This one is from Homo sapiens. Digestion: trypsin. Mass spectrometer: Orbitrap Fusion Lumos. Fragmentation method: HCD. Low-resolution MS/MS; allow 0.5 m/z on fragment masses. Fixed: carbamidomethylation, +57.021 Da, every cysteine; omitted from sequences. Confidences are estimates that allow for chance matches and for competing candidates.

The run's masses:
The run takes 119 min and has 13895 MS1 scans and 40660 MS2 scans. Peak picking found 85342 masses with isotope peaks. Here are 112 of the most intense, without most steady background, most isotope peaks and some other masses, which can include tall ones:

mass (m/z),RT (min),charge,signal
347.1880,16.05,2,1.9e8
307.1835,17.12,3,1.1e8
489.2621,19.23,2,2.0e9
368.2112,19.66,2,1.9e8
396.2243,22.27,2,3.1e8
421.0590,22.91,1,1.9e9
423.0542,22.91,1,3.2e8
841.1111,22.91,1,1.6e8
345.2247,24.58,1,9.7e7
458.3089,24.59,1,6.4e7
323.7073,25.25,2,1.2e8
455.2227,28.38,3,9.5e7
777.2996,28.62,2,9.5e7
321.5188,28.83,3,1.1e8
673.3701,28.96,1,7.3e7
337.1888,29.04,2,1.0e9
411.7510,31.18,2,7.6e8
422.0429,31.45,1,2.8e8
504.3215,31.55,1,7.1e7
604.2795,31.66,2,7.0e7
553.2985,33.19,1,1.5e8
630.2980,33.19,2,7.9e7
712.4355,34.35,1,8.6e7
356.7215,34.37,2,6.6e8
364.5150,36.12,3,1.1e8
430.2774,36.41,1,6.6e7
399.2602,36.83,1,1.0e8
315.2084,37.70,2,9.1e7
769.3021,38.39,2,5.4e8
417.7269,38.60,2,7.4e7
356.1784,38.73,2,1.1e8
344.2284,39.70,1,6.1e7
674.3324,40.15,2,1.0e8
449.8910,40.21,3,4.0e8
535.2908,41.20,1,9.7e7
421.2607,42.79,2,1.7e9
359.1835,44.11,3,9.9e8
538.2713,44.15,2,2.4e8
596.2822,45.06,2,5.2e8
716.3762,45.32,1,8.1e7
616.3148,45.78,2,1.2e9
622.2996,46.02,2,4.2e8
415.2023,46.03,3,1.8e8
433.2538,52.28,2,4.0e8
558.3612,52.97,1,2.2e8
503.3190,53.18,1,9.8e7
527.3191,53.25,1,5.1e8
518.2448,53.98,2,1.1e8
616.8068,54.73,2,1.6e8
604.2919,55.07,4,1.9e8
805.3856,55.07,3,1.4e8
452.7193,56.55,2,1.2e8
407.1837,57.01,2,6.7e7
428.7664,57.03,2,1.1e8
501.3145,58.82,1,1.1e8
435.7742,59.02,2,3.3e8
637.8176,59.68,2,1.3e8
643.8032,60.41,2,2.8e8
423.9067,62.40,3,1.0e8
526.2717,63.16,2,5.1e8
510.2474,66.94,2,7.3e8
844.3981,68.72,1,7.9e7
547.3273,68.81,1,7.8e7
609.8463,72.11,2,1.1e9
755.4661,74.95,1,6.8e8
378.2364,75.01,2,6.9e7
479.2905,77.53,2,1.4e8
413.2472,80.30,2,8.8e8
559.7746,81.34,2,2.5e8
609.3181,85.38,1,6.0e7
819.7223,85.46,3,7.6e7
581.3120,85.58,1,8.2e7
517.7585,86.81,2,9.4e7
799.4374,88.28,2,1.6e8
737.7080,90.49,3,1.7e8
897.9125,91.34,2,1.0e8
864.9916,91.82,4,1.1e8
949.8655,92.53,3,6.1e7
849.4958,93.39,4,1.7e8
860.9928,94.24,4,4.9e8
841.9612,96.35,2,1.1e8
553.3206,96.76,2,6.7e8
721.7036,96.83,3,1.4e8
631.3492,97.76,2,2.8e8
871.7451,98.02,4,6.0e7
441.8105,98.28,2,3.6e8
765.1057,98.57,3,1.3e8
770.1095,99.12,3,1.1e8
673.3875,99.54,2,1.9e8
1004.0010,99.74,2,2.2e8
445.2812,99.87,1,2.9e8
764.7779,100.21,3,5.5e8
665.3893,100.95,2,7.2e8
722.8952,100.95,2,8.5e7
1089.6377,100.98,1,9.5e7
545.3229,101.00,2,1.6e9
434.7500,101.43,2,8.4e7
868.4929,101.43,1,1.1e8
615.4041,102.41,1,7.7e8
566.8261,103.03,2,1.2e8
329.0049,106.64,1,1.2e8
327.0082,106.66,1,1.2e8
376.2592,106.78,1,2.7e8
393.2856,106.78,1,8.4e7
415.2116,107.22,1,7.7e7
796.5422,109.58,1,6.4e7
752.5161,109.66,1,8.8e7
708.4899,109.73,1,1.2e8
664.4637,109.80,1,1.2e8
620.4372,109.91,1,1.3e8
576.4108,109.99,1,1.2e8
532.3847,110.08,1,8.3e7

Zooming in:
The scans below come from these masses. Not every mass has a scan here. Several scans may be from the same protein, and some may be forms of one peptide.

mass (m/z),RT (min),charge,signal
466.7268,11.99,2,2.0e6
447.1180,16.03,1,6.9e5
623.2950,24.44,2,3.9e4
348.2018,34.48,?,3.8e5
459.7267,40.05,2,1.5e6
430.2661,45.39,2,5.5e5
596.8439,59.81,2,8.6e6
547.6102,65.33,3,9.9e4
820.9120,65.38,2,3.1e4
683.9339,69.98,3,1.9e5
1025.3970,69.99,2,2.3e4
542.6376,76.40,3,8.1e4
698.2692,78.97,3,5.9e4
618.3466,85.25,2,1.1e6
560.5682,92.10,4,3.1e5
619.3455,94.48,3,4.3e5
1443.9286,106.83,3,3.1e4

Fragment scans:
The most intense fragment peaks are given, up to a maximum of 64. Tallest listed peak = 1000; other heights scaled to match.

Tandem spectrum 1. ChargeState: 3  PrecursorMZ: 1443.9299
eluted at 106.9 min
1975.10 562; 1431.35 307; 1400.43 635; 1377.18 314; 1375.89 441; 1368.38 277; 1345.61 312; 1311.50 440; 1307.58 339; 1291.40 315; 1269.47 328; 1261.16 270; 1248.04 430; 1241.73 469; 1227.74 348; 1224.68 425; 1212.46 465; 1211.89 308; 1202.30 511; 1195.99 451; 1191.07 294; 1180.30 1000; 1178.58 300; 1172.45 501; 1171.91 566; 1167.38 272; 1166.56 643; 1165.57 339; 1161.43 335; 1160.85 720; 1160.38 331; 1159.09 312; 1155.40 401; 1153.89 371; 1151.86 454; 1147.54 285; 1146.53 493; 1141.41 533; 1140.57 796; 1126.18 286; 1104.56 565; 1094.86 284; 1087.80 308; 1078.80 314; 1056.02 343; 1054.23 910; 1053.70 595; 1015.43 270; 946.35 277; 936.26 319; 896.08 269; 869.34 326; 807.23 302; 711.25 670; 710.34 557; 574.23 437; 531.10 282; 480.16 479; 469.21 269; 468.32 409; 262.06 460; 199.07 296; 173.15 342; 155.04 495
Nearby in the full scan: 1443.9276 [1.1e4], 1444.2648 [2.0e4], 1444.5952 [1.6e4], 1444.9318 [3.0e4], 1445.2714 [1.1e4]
Shortlist:
1) TCNCETEDYGEKFDENDVITCFANFESDEVELSYAK selected as M+1 70%
2) TCN[Deamidated]CETEDYGEKFDENDVITCFANFESDEVELSYAK 10%
3) TCNCETEDYGEKFDENDVITCFAN[Deamidated]FESDEVELSYAK 5%
4) none of these 15%
From: Heterogeneous nuclear ribonucleoprotein U (HNRNPU, Q00839)
Marked peaks (best match): 468.32: y4, 710.34: y6, 1053.70: y9, 1140.57: y10, 1269.47: y11, 262.06: b2, 1160.85: b19++, 1291.40: b21++, 1400.43: b23++, 1975.10: b33++, 1155.40: b9-H2O, 1094.86: b18-H2O++, 1141.41: y10 isotope

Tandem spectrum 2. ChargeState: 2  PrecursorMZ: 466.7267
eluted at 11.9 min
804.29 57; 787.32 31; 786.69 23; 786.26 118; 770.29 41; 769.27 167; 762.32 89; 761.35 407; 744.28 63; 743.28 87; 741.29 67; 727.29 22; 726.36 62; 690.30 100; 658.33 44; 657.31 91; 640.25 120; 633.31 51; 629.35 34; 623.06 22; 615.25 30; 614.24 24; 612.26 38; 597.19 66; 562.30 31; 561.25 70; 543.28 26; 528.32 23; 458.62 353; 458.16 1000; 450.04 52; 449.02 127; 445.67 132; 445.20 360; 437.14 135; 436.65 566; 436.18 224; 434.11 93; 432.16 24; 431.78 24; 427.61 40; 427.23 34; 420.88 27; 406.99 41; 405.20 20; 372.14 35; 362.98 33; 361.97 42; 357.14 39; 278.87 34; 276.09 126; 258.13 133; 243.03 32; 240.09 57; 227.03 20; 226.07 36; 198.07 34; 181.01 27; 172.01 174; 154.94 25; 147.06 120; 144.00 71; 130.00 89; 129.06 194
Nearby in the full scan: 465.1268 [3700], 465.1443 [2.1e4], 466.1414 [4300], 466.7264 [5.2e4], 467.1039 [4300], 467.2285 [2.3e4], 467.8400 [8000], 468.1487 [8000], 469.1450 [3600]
Shortlist:
1) [Carbamyl]-QAEREEK 85%
2) none of these 15%
From: Small nuclear ribonucleoprotein-associated proteins B and B' (SNRPB, P14678)
Marked peaks: 147.06: y1, 276.09: y2, 405.20: y3, 561.25: y4, 690.30: y5, 761.35: y6, 172.01: b1, 243.03: b2, 372.14: b3, 528.32: b4, 657.31: b5, 786.26: b6, 129.06: y1-H2O, 258.13: y2-H2O, 543.28: y4-H2O, 743.28: y6-H2O, 226.07: b2-NH3, 640.25: b5-NH3, 769.27: b6-NH3, 144.00: a1, 458.16: prec-H2O++, 458.62: prec-NH3++, 562.30: y4 isotope, 658.33: b5 isotope, 762.32: y6 isotope, 770.29: b6-NH3 isotope

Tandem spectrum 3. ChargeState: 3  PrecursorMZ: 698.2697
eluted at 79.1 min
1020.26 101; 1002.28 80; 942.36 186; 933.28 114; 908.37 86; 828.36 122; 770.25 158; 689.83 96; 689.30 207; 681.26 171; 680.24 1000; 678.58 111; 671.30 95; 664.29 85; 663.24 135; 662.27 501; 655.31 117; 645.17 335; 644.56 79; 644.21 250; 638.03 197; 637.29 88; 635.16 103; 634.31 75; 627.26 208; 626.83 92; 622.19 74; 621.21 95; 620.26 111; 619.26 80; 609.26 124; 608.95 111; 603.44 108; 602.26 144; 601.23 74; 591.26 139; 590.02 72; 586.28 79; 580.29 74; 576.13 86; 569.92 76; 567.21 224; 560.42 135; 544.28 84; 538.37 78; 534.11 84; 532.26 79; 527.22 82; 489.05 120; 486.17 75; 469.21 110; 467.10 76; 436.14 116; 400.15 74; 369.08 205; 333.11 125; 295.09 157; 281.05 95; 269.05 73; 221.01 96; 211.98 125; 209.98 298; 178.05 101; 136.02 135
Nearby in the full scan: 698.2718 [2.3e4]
Shortlist:
1) [Carbamyl]-GGHMDDGGYSMNFNMSSSR 70%
2) none of these 30%
From: RNA-binding motif protein, X chromosome (RBMX, P38159) (or a close relative), if the peptide is right
Marked peaks: 436.14: y4, 567.21: y5, 681.26: y6, 828.36: y7, 942.36: y8, 662.27: y11++, 295.09: b3, 770.25: b8, 933.28: b9, 467.10: b9++, 1020.26: b10, 576.13: b11++, 1002.28: b10-H2O, 136.02: Y immonium

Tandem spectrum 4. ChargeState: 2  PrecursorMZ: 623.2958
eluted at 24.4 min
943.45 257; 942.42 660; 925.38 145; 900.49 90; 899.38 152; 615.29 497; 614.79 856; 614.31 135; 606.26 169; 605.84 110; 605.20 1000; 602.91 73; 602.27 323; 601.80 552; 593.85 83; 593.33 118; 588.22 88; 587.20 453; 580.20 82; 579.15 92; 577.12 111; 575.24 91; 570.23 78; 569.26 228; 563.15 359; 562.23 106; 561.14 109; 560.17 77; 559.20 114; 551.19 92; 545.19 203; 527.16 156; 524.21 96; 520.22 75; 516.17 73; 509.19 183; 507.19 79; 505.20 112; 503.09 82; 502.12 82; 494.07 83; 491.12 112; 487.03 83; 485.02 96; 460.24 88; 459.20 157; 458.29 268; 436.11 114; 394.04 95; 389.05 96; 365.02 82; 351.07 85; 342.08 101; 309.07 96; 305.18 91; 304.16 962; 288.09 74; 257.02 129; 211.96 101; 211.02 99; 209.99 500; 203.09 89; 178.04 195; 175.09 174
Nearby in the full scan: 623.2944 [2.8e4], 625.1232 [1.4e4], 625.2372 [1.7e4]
Shortlist: no peptide assigned

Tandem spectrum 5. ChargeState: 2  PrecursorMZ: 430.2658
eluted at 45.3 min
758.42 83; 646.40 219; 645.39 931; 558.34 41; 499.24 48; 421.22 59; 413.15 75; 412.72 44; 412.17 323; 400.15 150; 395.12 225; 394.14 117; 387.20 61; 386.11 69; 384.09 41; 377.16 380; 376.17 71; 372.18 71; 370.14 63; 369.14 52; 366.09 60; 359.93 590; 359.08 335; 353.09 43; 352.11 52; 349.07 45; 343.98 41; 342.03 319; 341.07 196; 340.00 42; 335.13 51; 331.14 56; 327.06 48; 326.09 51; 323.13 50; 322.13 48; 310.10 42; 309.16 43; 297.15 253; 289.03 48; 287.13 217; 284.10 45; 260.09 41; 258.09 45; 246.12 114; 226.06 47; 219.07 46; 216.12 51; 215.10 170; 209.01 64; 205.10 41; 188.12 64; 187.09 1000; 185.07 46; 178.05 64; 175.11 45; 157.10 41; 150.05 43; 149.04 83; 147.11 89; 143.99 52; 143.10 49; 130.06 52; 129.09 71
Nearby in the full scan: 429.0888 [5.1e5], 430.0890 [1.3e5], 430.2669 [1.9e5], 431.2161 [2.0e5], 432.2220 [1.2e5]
Shortlist:
1) TLSQAIVK 95%
From: U2 snRNP-associated SURP motif-containing protein (U2SURP, O15042)
Marked peaks: 147.11: y1, 246.12: y2, 359.08: y3, 558.34: y5, 645.39: y6, 758.42: y7, 215.10: b2, 129.09: y1-H2O, 284.10: b3-H2O, 412.17: b4-H2O, 187.09: a2, 646.40: y6 isotope

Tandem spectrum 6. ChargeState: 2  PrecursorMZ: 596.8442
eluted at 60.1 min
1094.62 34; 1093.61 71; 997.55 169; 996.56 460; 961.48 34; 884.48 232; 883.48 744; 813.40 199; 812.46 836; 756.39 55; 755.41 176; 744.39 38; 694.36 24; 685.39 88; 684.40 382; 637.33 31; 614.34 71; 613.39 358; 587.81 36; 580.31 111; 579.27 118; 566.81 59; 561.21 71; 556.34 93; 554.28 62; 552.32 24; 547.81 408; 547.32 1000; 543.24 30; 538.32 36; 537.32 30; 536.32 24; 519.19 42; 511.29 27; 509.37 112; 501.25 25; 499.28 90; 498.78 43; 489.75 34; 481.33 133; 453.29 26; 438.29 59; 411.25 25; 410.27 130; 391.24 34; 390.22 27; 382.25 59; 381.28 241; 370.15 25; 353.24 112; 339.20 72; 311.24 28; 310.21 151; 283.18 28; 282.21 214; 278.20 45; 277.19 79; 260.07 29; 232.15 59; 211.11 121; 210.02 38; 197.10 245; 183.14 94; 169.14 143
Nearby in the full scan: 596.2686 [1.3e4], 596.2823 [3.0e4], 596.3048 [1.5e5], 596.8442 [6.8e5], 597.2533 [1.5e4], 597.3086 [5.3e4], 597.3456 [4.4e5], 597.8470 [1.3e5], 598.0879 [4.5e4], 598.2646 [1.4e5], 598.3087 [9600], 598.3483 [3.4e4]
Shortlist:
1) VPLAGAAGGPGIGR 99%
From: Small nuclear ribonucleoprotein-associated proteins B and B' (SNRPB, P14678)
Marked peaks: 232.15: y2, 499.28: y5, 556.34: y6, 613.39: y7, 684.40: y8, 755.41: y9, 812.46: y10, 883.48: y11, 996.56: y12, 498.78: y12++, 1093.61: y13, 547.32: y13++, 197.10: b2, 310.21: b3, 381.28: b4, 438.29: b5, 509.37: b6, 637.33: b8, 694.36: b9, 961.48: b12, 538.32: y6-H2O, 169.14: a2, 282.21: a3, 353.24: a4, 410.27: a5, 552.32: a7, 481.33: a6 or y5-H2O, 587.81: prec-H2O++, 382.25: b4 isotope, 614.34: y7 isotope, 685.39: y8 isotope, 756.39: y9 isotope, 813.40: y10 isotope, 884.48: y11 isotope, 997.55: y12 isotope, 1094.62: y13 isotope

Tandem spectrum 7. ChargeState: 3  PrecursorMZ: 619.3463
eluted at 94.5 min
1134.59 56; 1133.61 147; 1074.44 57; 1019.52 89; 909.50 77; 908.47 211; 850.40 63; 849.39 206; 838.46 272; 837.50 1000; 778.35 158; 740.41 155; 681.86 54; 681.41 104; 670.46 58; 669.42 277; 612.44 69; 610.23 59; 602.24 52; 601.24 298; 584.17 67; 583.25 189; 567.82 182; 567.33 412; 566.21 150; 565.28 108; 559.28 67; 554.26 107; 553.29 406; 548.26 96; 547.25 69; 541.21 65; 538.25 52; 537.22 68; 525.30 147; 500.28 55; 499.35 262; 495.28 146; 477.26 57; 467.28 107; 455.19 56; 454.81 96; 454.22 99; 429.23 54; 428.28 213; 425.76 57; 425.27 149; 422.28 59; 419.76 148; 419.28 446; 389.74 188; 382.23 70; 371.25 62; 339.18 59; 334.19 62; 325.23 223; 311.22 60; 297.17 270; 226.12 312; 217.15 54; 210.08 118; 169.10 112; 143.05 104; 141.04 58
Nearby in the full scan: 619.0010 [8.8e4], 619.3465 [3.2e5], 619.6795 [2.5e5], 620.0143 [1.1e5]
Shortlist:
1) GIPAGVPMPQAPAGLAGPVR 99%
From: Small nuclear ribonucleoprotein-associated proteins B and B' (SNRPB, P14678)
Marked peaks: 371.25: y3, 428.28: y4, 499.35: y5, 612.44: y6, 669.42: y7, 740.41: y8, 837.50: y9, 419.28: y9++, 908.47: y10, 454.81: y10++, 1133.61: y12, 567.33: y12++, 681.41: y14++, 339.18: b4, 495.28: b6, 1019.52: b11, 477.26: b6-H2O, 143.05: a2, 311.22: a4, 467.28: a6, 429.23: y4 isotope, 500.28: y5 isotope, 838.46: y9 isotope, 909.50: y10 isotope, 1134.59: y12 isotope

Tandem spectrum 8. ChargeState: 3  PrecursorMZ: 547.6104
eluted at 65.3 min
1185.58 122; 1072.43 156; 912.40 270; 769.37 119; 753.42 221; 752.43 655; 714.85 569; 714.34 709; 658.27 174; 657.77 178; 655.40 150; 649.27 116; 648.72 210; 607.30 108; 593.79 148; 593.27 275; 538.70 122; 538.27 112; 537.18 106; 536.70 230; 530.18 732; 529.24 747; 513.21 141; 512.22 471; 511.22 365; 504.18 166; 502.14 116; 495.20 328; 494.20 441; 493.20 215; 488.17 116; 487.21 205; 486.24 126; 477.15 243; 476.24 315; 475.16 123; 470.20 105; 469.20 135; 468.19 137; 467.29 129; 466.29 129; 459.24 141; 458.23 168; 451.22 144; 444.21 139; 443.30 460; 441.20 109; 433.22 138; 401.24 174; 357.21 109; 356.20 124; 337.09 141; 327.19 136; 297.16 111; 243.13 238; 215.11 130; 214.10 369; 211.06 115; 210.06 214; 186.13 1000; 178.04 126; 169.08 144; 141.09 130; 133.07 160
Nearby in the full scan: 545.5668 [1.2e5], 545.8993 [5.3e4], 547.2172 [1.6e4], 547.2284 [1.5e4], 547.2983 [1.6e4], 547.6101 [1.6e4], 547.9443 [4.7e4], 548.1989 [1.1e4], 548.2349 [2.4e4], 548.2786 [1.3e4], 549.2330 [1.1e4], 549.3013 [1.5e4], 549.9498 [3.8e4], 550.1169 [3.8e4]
Shortlist:
1) NVIELCCPPDPAKK 99%
From: tRNA (uracil-5-)-methyltransferase homolog B (TRMT2B, Q96GJ1)
Marked peaks: 443.30: y4, 655.40: y6, 752.43: y7, 912.40: y8, 1072.43: y9, 536.70: y9++, 1185.58: y10, 593.27: y10++, 657.77: y11++, 714.34: y12++, 214.10: b2, 327.19: b3, 494.20: b8++, 186.13: a2, 648.72: b11++ or y11-H2O++, 444.21: y4 isotope, 753.42: y7 isotope

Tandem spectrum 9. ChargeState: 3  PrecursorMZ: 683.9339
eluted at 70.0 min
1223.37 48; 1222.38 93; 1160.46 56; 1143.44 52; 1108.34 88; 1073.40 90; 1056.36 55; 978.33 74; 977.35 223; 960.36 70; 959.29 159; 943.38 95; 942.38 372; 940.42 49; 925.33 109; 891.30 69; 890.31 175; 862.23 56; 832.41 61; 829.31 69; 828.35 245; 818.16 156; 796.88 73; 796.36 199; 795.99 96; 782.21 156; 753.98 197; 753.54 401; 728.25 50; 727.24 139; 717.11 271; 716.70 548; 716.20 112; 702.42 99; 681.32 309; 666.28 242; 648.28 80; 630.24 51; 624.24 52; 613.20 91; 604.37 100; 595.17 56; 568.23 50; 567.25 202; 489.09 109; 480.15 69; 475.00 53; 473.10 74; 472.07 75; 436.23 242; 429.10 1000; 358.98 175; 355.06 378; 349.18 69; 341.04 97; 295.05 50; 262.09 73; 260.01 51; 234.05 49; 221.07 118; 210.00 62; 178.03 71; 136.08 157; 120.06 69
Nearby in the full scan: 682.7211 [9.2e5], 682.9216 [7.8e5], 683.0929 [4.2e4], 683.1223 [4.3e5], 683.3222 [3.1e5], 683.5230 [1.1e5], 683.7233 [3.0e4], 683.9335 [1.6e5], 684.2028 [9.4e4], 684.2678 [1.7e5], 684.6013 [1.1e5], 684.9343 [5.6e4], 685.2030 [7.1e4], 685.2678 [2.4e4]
Shortlist:
1) GGHMDDGGYSMNFNMSSSR 99%
From: RNA-binding motif protein, X chromosome (RBMX, P38159) (or a close relative)
Marked peaks: 262.09: y2, 349.18: y3, 436.23: y4, 567.25: y5, 681.32: y6, 828.35: y7, 942.38: y8, 1073.40: y9, 1160.46: y10, 613.20: b6, 727.24: b8, 890.31: b9, 977.35: b10, 489.09: b10++, 1108.34: b11, 1222.38: b12, 925.33: y8-NH3, 1143.44: y10-NH3, 234.05: b3-H2O, 595.17: b6-H2O, 355.06: a4 or b8-H2O++, 959.29: b10-H2O or y17-H2O++, 120.06: F immonium, 136.08: Y immonium, 568.23: y5 isotope, 728.25: b8 isotope, 829.31: y7 isotope, 891.30: b9 isotope, 943.38: y8 isotope, 978.33: b10 isotope, 1223.37: b12 isotope

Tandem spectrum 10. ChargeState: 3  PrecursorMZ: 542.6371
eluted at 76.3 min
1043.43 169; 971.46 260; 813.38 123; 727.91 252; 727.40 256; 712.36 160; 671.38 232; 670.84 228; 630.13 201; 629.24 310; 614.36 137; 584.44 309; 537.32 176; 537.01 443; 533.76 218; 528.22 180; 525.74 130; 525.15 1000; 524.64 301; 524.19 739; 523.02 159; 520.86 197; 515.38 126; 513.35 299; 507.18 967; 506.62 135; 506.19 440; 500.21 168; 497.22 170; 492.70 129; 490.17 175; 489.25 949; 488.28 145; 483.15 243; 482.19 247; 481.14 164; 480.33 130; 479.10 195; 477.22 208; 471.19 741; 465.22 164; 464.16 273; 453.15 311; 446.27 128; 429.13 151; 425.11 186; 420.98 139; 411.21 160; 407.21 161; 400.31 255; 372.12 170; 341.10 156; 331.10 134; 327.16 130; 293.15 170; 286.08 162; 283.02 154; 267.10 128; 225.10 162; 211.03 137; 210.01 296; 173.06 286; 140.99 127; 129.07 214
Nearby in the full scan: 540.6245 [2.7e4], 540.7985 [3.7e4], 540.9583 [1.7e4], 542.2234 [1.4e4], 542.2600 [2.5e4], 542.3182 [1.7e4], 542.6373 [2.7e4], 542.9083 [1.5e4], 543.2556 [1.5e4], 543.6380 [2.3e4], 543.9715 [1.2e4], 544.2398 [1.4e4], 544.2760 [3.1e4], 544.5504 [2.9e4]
Shortlist:
1) [Carbamyl]-ELLREETGAALKPR 85%
2) none of these 15%
From: Collagen alpha-1(XVIII) chain (COL18A1, P39060)
Marked peaks: 400.31: y3, 513.35: y4, 584.44: y5, 712.36: y7, 671.38: y12++, 727.40: y13++, 173.06: b1, 286.08: b2, 813.38: b6, 971.46: b8, 477.22: b8-H2O++, 407.21: y8++ or b6++

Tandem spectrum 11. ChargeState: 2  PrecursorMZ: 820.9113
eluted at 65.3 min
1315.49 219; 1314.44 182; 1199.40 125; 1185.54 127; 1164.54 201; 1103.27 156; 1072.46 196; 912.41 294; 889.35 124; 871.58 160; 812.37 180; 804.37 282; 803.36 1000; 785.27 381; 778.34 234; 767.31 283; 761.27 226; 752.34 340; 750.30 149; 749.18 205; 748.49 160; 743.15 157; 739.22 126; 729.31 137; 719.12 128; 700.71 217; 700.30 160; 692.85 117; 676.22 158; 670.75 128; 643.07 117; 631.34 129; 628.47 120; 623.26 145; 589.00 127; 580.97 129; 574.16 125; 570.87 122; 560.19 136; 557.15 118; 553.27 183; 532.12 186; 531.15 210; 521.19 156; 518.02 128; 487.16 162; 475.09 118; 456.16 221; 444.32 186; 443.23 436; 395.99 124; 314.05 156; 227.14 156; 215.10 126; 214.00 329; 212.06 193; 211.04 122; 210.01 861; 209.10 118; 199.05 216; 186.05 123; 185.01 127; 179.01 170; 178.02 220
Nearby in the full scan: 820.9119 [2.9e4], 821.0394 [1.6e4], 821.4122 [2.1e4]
Same neutral mass as scan 8, in a different charge state and at about the same time. Shared peaks include that scan's b2, y4, y7, y8, y9 and y10.
Shortlist:
1) NVIELCCPPDPAKK 99%
From: tRNA (uracil-5-)-methyltransferase homolog B (TRMT2B, Q96GJ1)
Marked peaks: 443.23: y4, 752.34: y7, 912.41: y8, 1072.46: y9, 1185.54: y10, 1314.44: y11, 214.00: b2, 456.16: b4, 729.31: b6, 889.35: b7

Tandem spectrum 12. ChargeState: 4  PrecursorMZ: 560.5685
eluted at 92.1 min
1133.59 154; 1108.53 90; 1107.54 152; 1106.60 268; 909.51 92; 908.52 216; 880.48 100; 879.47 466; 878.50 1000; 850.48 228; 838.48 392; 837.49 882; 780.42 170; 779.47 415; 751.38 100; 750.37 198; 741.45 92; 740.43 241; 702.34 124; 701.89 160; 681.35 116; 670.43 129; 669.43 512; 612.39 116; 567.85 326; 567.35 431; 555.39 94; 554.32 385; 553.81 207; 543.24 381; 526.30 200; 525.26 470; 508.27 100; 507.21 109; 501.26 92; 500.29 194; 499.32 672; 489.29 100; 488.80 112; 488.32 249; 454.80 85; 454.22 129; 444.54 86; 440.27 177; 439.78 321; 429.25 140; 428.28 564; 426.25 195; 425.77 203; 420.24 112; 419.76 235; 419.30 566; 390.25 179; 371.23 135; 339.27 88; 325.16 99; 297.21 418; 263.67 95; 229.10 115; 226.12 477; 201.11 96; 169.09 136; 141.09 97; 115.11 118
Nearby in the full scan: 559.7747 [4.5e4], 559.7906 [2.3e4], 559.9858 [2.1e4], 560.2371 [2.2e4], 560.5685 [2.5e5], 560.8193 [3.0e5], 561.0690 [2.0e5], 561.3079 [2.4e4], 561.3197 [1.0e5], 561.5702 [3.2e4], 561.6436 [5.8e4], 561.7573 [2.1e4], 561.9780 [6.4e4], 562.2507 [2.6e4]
Against scan 7, this peptide measures about 383.23 Da heavier. Shared peaks include that scan's y8, y9, y9++, y10, y10++, y12, y12++ and y14++. Moved by the same mass: that scan's b6 to 878.50 (b10 here).
Shortlist:
1) AAGR[Dimethyl]GIPAGVPMPQAPAGLAGPVR 75%
2) none of these 25%
From: Small nuclear ribonucleoprotein-associated proteins B and B' (SNRPB, P14678), if the peptide is right
Marked peaks: 371.23: y3, 428.28: y4, 499.32: y5, 612.39: y6, 669.43: y7, 740.43: y8, 837.49: y9, 419.30: y9++, 908.52: y10, 454.80: y10++, 1133.59: y12, 567.35: y12++, 681.35: y14++, 554.32: b6, 779.47: b9, 390.25: b9++, 878.50: b10, 439.78: b10++, 488.32: b11++, 1106.60: b12, 553.81: b12++, 701.89: b15++, 750.37: b16++, 115.11: a2, 850.48: a10, 429.25: y4 isotope, 500.29: y5 isotope, 555.39: b6 isotope, 670.43: y7 isotope, 741.45: y8 isotope, 780.42: b9 isotope, 838.48: y9 isotope, 879.47: b10 isotope, 909.51: y10 isotope, 1107.54: b12 isotope

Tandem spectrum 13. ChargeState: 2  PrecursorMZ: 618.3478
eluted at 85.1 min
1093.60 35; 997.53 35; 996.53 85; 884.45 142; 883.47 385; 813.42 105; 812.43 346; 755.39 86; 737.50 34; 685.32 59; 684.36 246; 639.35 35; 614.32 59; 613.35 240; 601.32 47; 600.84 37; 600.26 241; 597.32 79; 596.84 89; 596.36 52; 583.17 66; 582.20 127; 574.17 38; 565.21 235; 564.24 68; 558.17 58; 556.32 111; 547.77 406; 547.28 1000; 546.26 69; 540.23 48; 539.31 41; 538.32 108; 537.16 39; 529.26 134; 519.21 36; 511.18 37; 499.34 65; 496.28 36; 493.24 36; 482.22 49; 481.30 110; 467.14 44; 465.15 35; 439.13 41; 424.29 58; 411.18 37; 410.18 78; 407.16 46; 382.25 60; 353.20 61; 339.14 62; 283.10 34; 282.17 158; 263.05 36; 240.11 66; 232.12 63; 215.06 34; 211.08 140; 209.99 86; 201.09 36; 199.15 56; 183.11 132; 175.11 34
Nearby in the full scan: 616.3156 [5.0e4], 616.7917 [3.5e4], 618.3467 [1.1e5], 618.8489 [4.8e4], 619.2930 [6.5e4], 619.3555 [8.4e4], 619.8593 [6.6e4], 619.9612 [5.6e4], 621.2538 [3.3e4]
Compared with scan 6, the neutral mass is about 43.01 Da heavier. Recurring here: that scan's y7, y8, y9, y10, y11, y12, y13 and y13++. Moved by the same mass: scan 6's b2 to 240.11, b3 to 353.20, b4 to 424.29, b5 to 481.30.
Shortlist:
1) [Carbamyl]-VPLAGAAGGPGIGR 90%
From: Small nuclear ribonucleoprotein-associated proteins B and B' (SNRPB, P14678)
Marked peaks: 175.11: y1, 232.12: y2, 499.34: y5, 556.32: y6, 613.35: y7, 684.36: y8, 755.39: y9, 812.43: y10, 883.47: y11, 996.53: y12, 1093.60: y13, 547.28: y13++, 240.11: b2, 353.20: b3, 424.29: b4, 481.30: b5, 215.06: y2-NH3, 538.32: y6-H2O, 596.36: y7-NH3, 614.32: y7 isotope, 685.32: y8 isotope, 813.42: y10 isotope, 884.45: y11 isotope, 997.53: y12 isotope

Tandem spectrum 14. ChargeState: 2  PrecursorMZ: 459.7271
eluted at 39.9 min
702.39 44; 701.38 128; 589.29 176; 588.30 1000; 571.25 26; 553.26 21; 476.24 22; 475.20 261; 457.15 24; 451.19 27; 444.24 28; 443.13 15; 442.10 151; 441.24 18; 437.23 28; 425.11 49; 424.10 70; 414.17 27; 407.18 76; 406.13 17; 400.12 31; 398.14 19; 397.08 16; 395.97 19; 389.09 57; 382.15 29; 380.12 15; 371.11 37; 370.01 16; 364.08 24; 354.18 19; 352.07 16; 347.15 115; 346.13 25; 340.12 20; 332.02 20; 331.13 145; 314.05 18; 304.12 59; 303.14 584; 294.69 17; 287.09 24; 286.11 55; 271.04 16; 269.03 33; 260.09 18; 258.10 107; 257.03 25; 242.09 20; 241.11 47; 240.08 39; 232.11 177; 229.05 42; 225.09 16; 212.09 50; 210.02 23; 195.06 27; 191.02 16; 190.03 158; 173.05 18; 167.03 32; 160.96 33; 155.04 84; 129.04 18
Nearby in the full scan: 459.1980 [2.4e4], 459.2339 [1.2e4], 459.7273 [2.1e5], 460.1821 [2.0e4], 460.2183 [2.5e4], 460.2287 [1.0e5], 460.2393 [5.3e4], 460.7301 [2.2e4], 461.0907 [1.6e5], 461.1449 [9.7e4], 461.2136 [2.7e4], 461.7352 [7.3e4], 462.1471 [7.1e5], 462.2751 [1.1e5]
Shortlist:
1) LCGEQVGR 35%
2) none of these 65%
From: Zinc finger BED domain-containing protein 3 (ZBED3, Q96IU2), if the peptide is right
Marked peaks: 232.11: y2, 588.30: y5, 442.10: b4-H2O, 303.14: a3, 331.13: b3 or y3, 443.13: b4-H2O isotope, 589.29: y5 isotope

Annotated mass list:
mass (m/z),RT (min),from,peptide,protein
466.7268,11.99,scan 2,[Carbamyl]-QAEREEK,SNRPB
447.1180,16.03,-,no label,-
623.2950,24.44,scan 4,no label,-
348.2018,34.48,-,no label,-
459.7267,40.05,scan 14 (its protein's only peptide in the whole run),LCGEQVGR (only a guess),"ZBED3, if the peptide is right (rests on one peptide)"
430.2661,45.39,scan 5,TLSQAIVK,U2SURP
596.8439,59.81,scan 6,VPLAGAAGGPGIGR,SNRPB
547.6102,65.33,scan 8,NVIELCCPPDPAKK,TRMT2B
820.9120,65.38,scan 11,NVIELCCPPDPAKK,TRMT2B
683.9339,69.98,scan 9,GGHMDDGGYSMNFNMSSSR,RBMX (or a close relative)
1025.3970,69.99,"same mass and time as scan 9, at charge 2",GGHMDDGGYSMNFNMSSSR,RBMX (or a close relative)
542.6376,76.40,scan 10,[Carbamyl]-ELLREETGAALKPR,COL18A1
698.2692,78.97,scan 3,[Carbamyl]-GGHMDDGGYSMNFNMSSSR (uncertain),"RBMX (or a close relative), if the peptide is right"
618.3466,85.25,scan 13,[Carbamyl]-VPLAGAAGGPGIGR,SNRPB
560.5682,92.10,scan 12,AAGR[Dimethyl]GIPAGVPMPQAPAGLAGPVR (uncertain),"SNRPB, if the peptide is right"
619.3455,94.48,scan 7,GIPAGVPMPQAPAGLAGPVR,SNRPB
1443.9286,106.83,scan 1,TCNCETEDYGEKFDENDVITCFANFESDEVELSYAK selected as M+1 (modification uncertain),HNRNPU

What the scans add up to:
- Scans 2, 6, 7 and 13: 3 peptides of Small nuclear ribonucleoprotein-associated proteins B and B' (SNRPB, P14678). These scans cover residues 58-64, 95-108 and 113-132 of its 240 residues. Scan 12 may belong here too.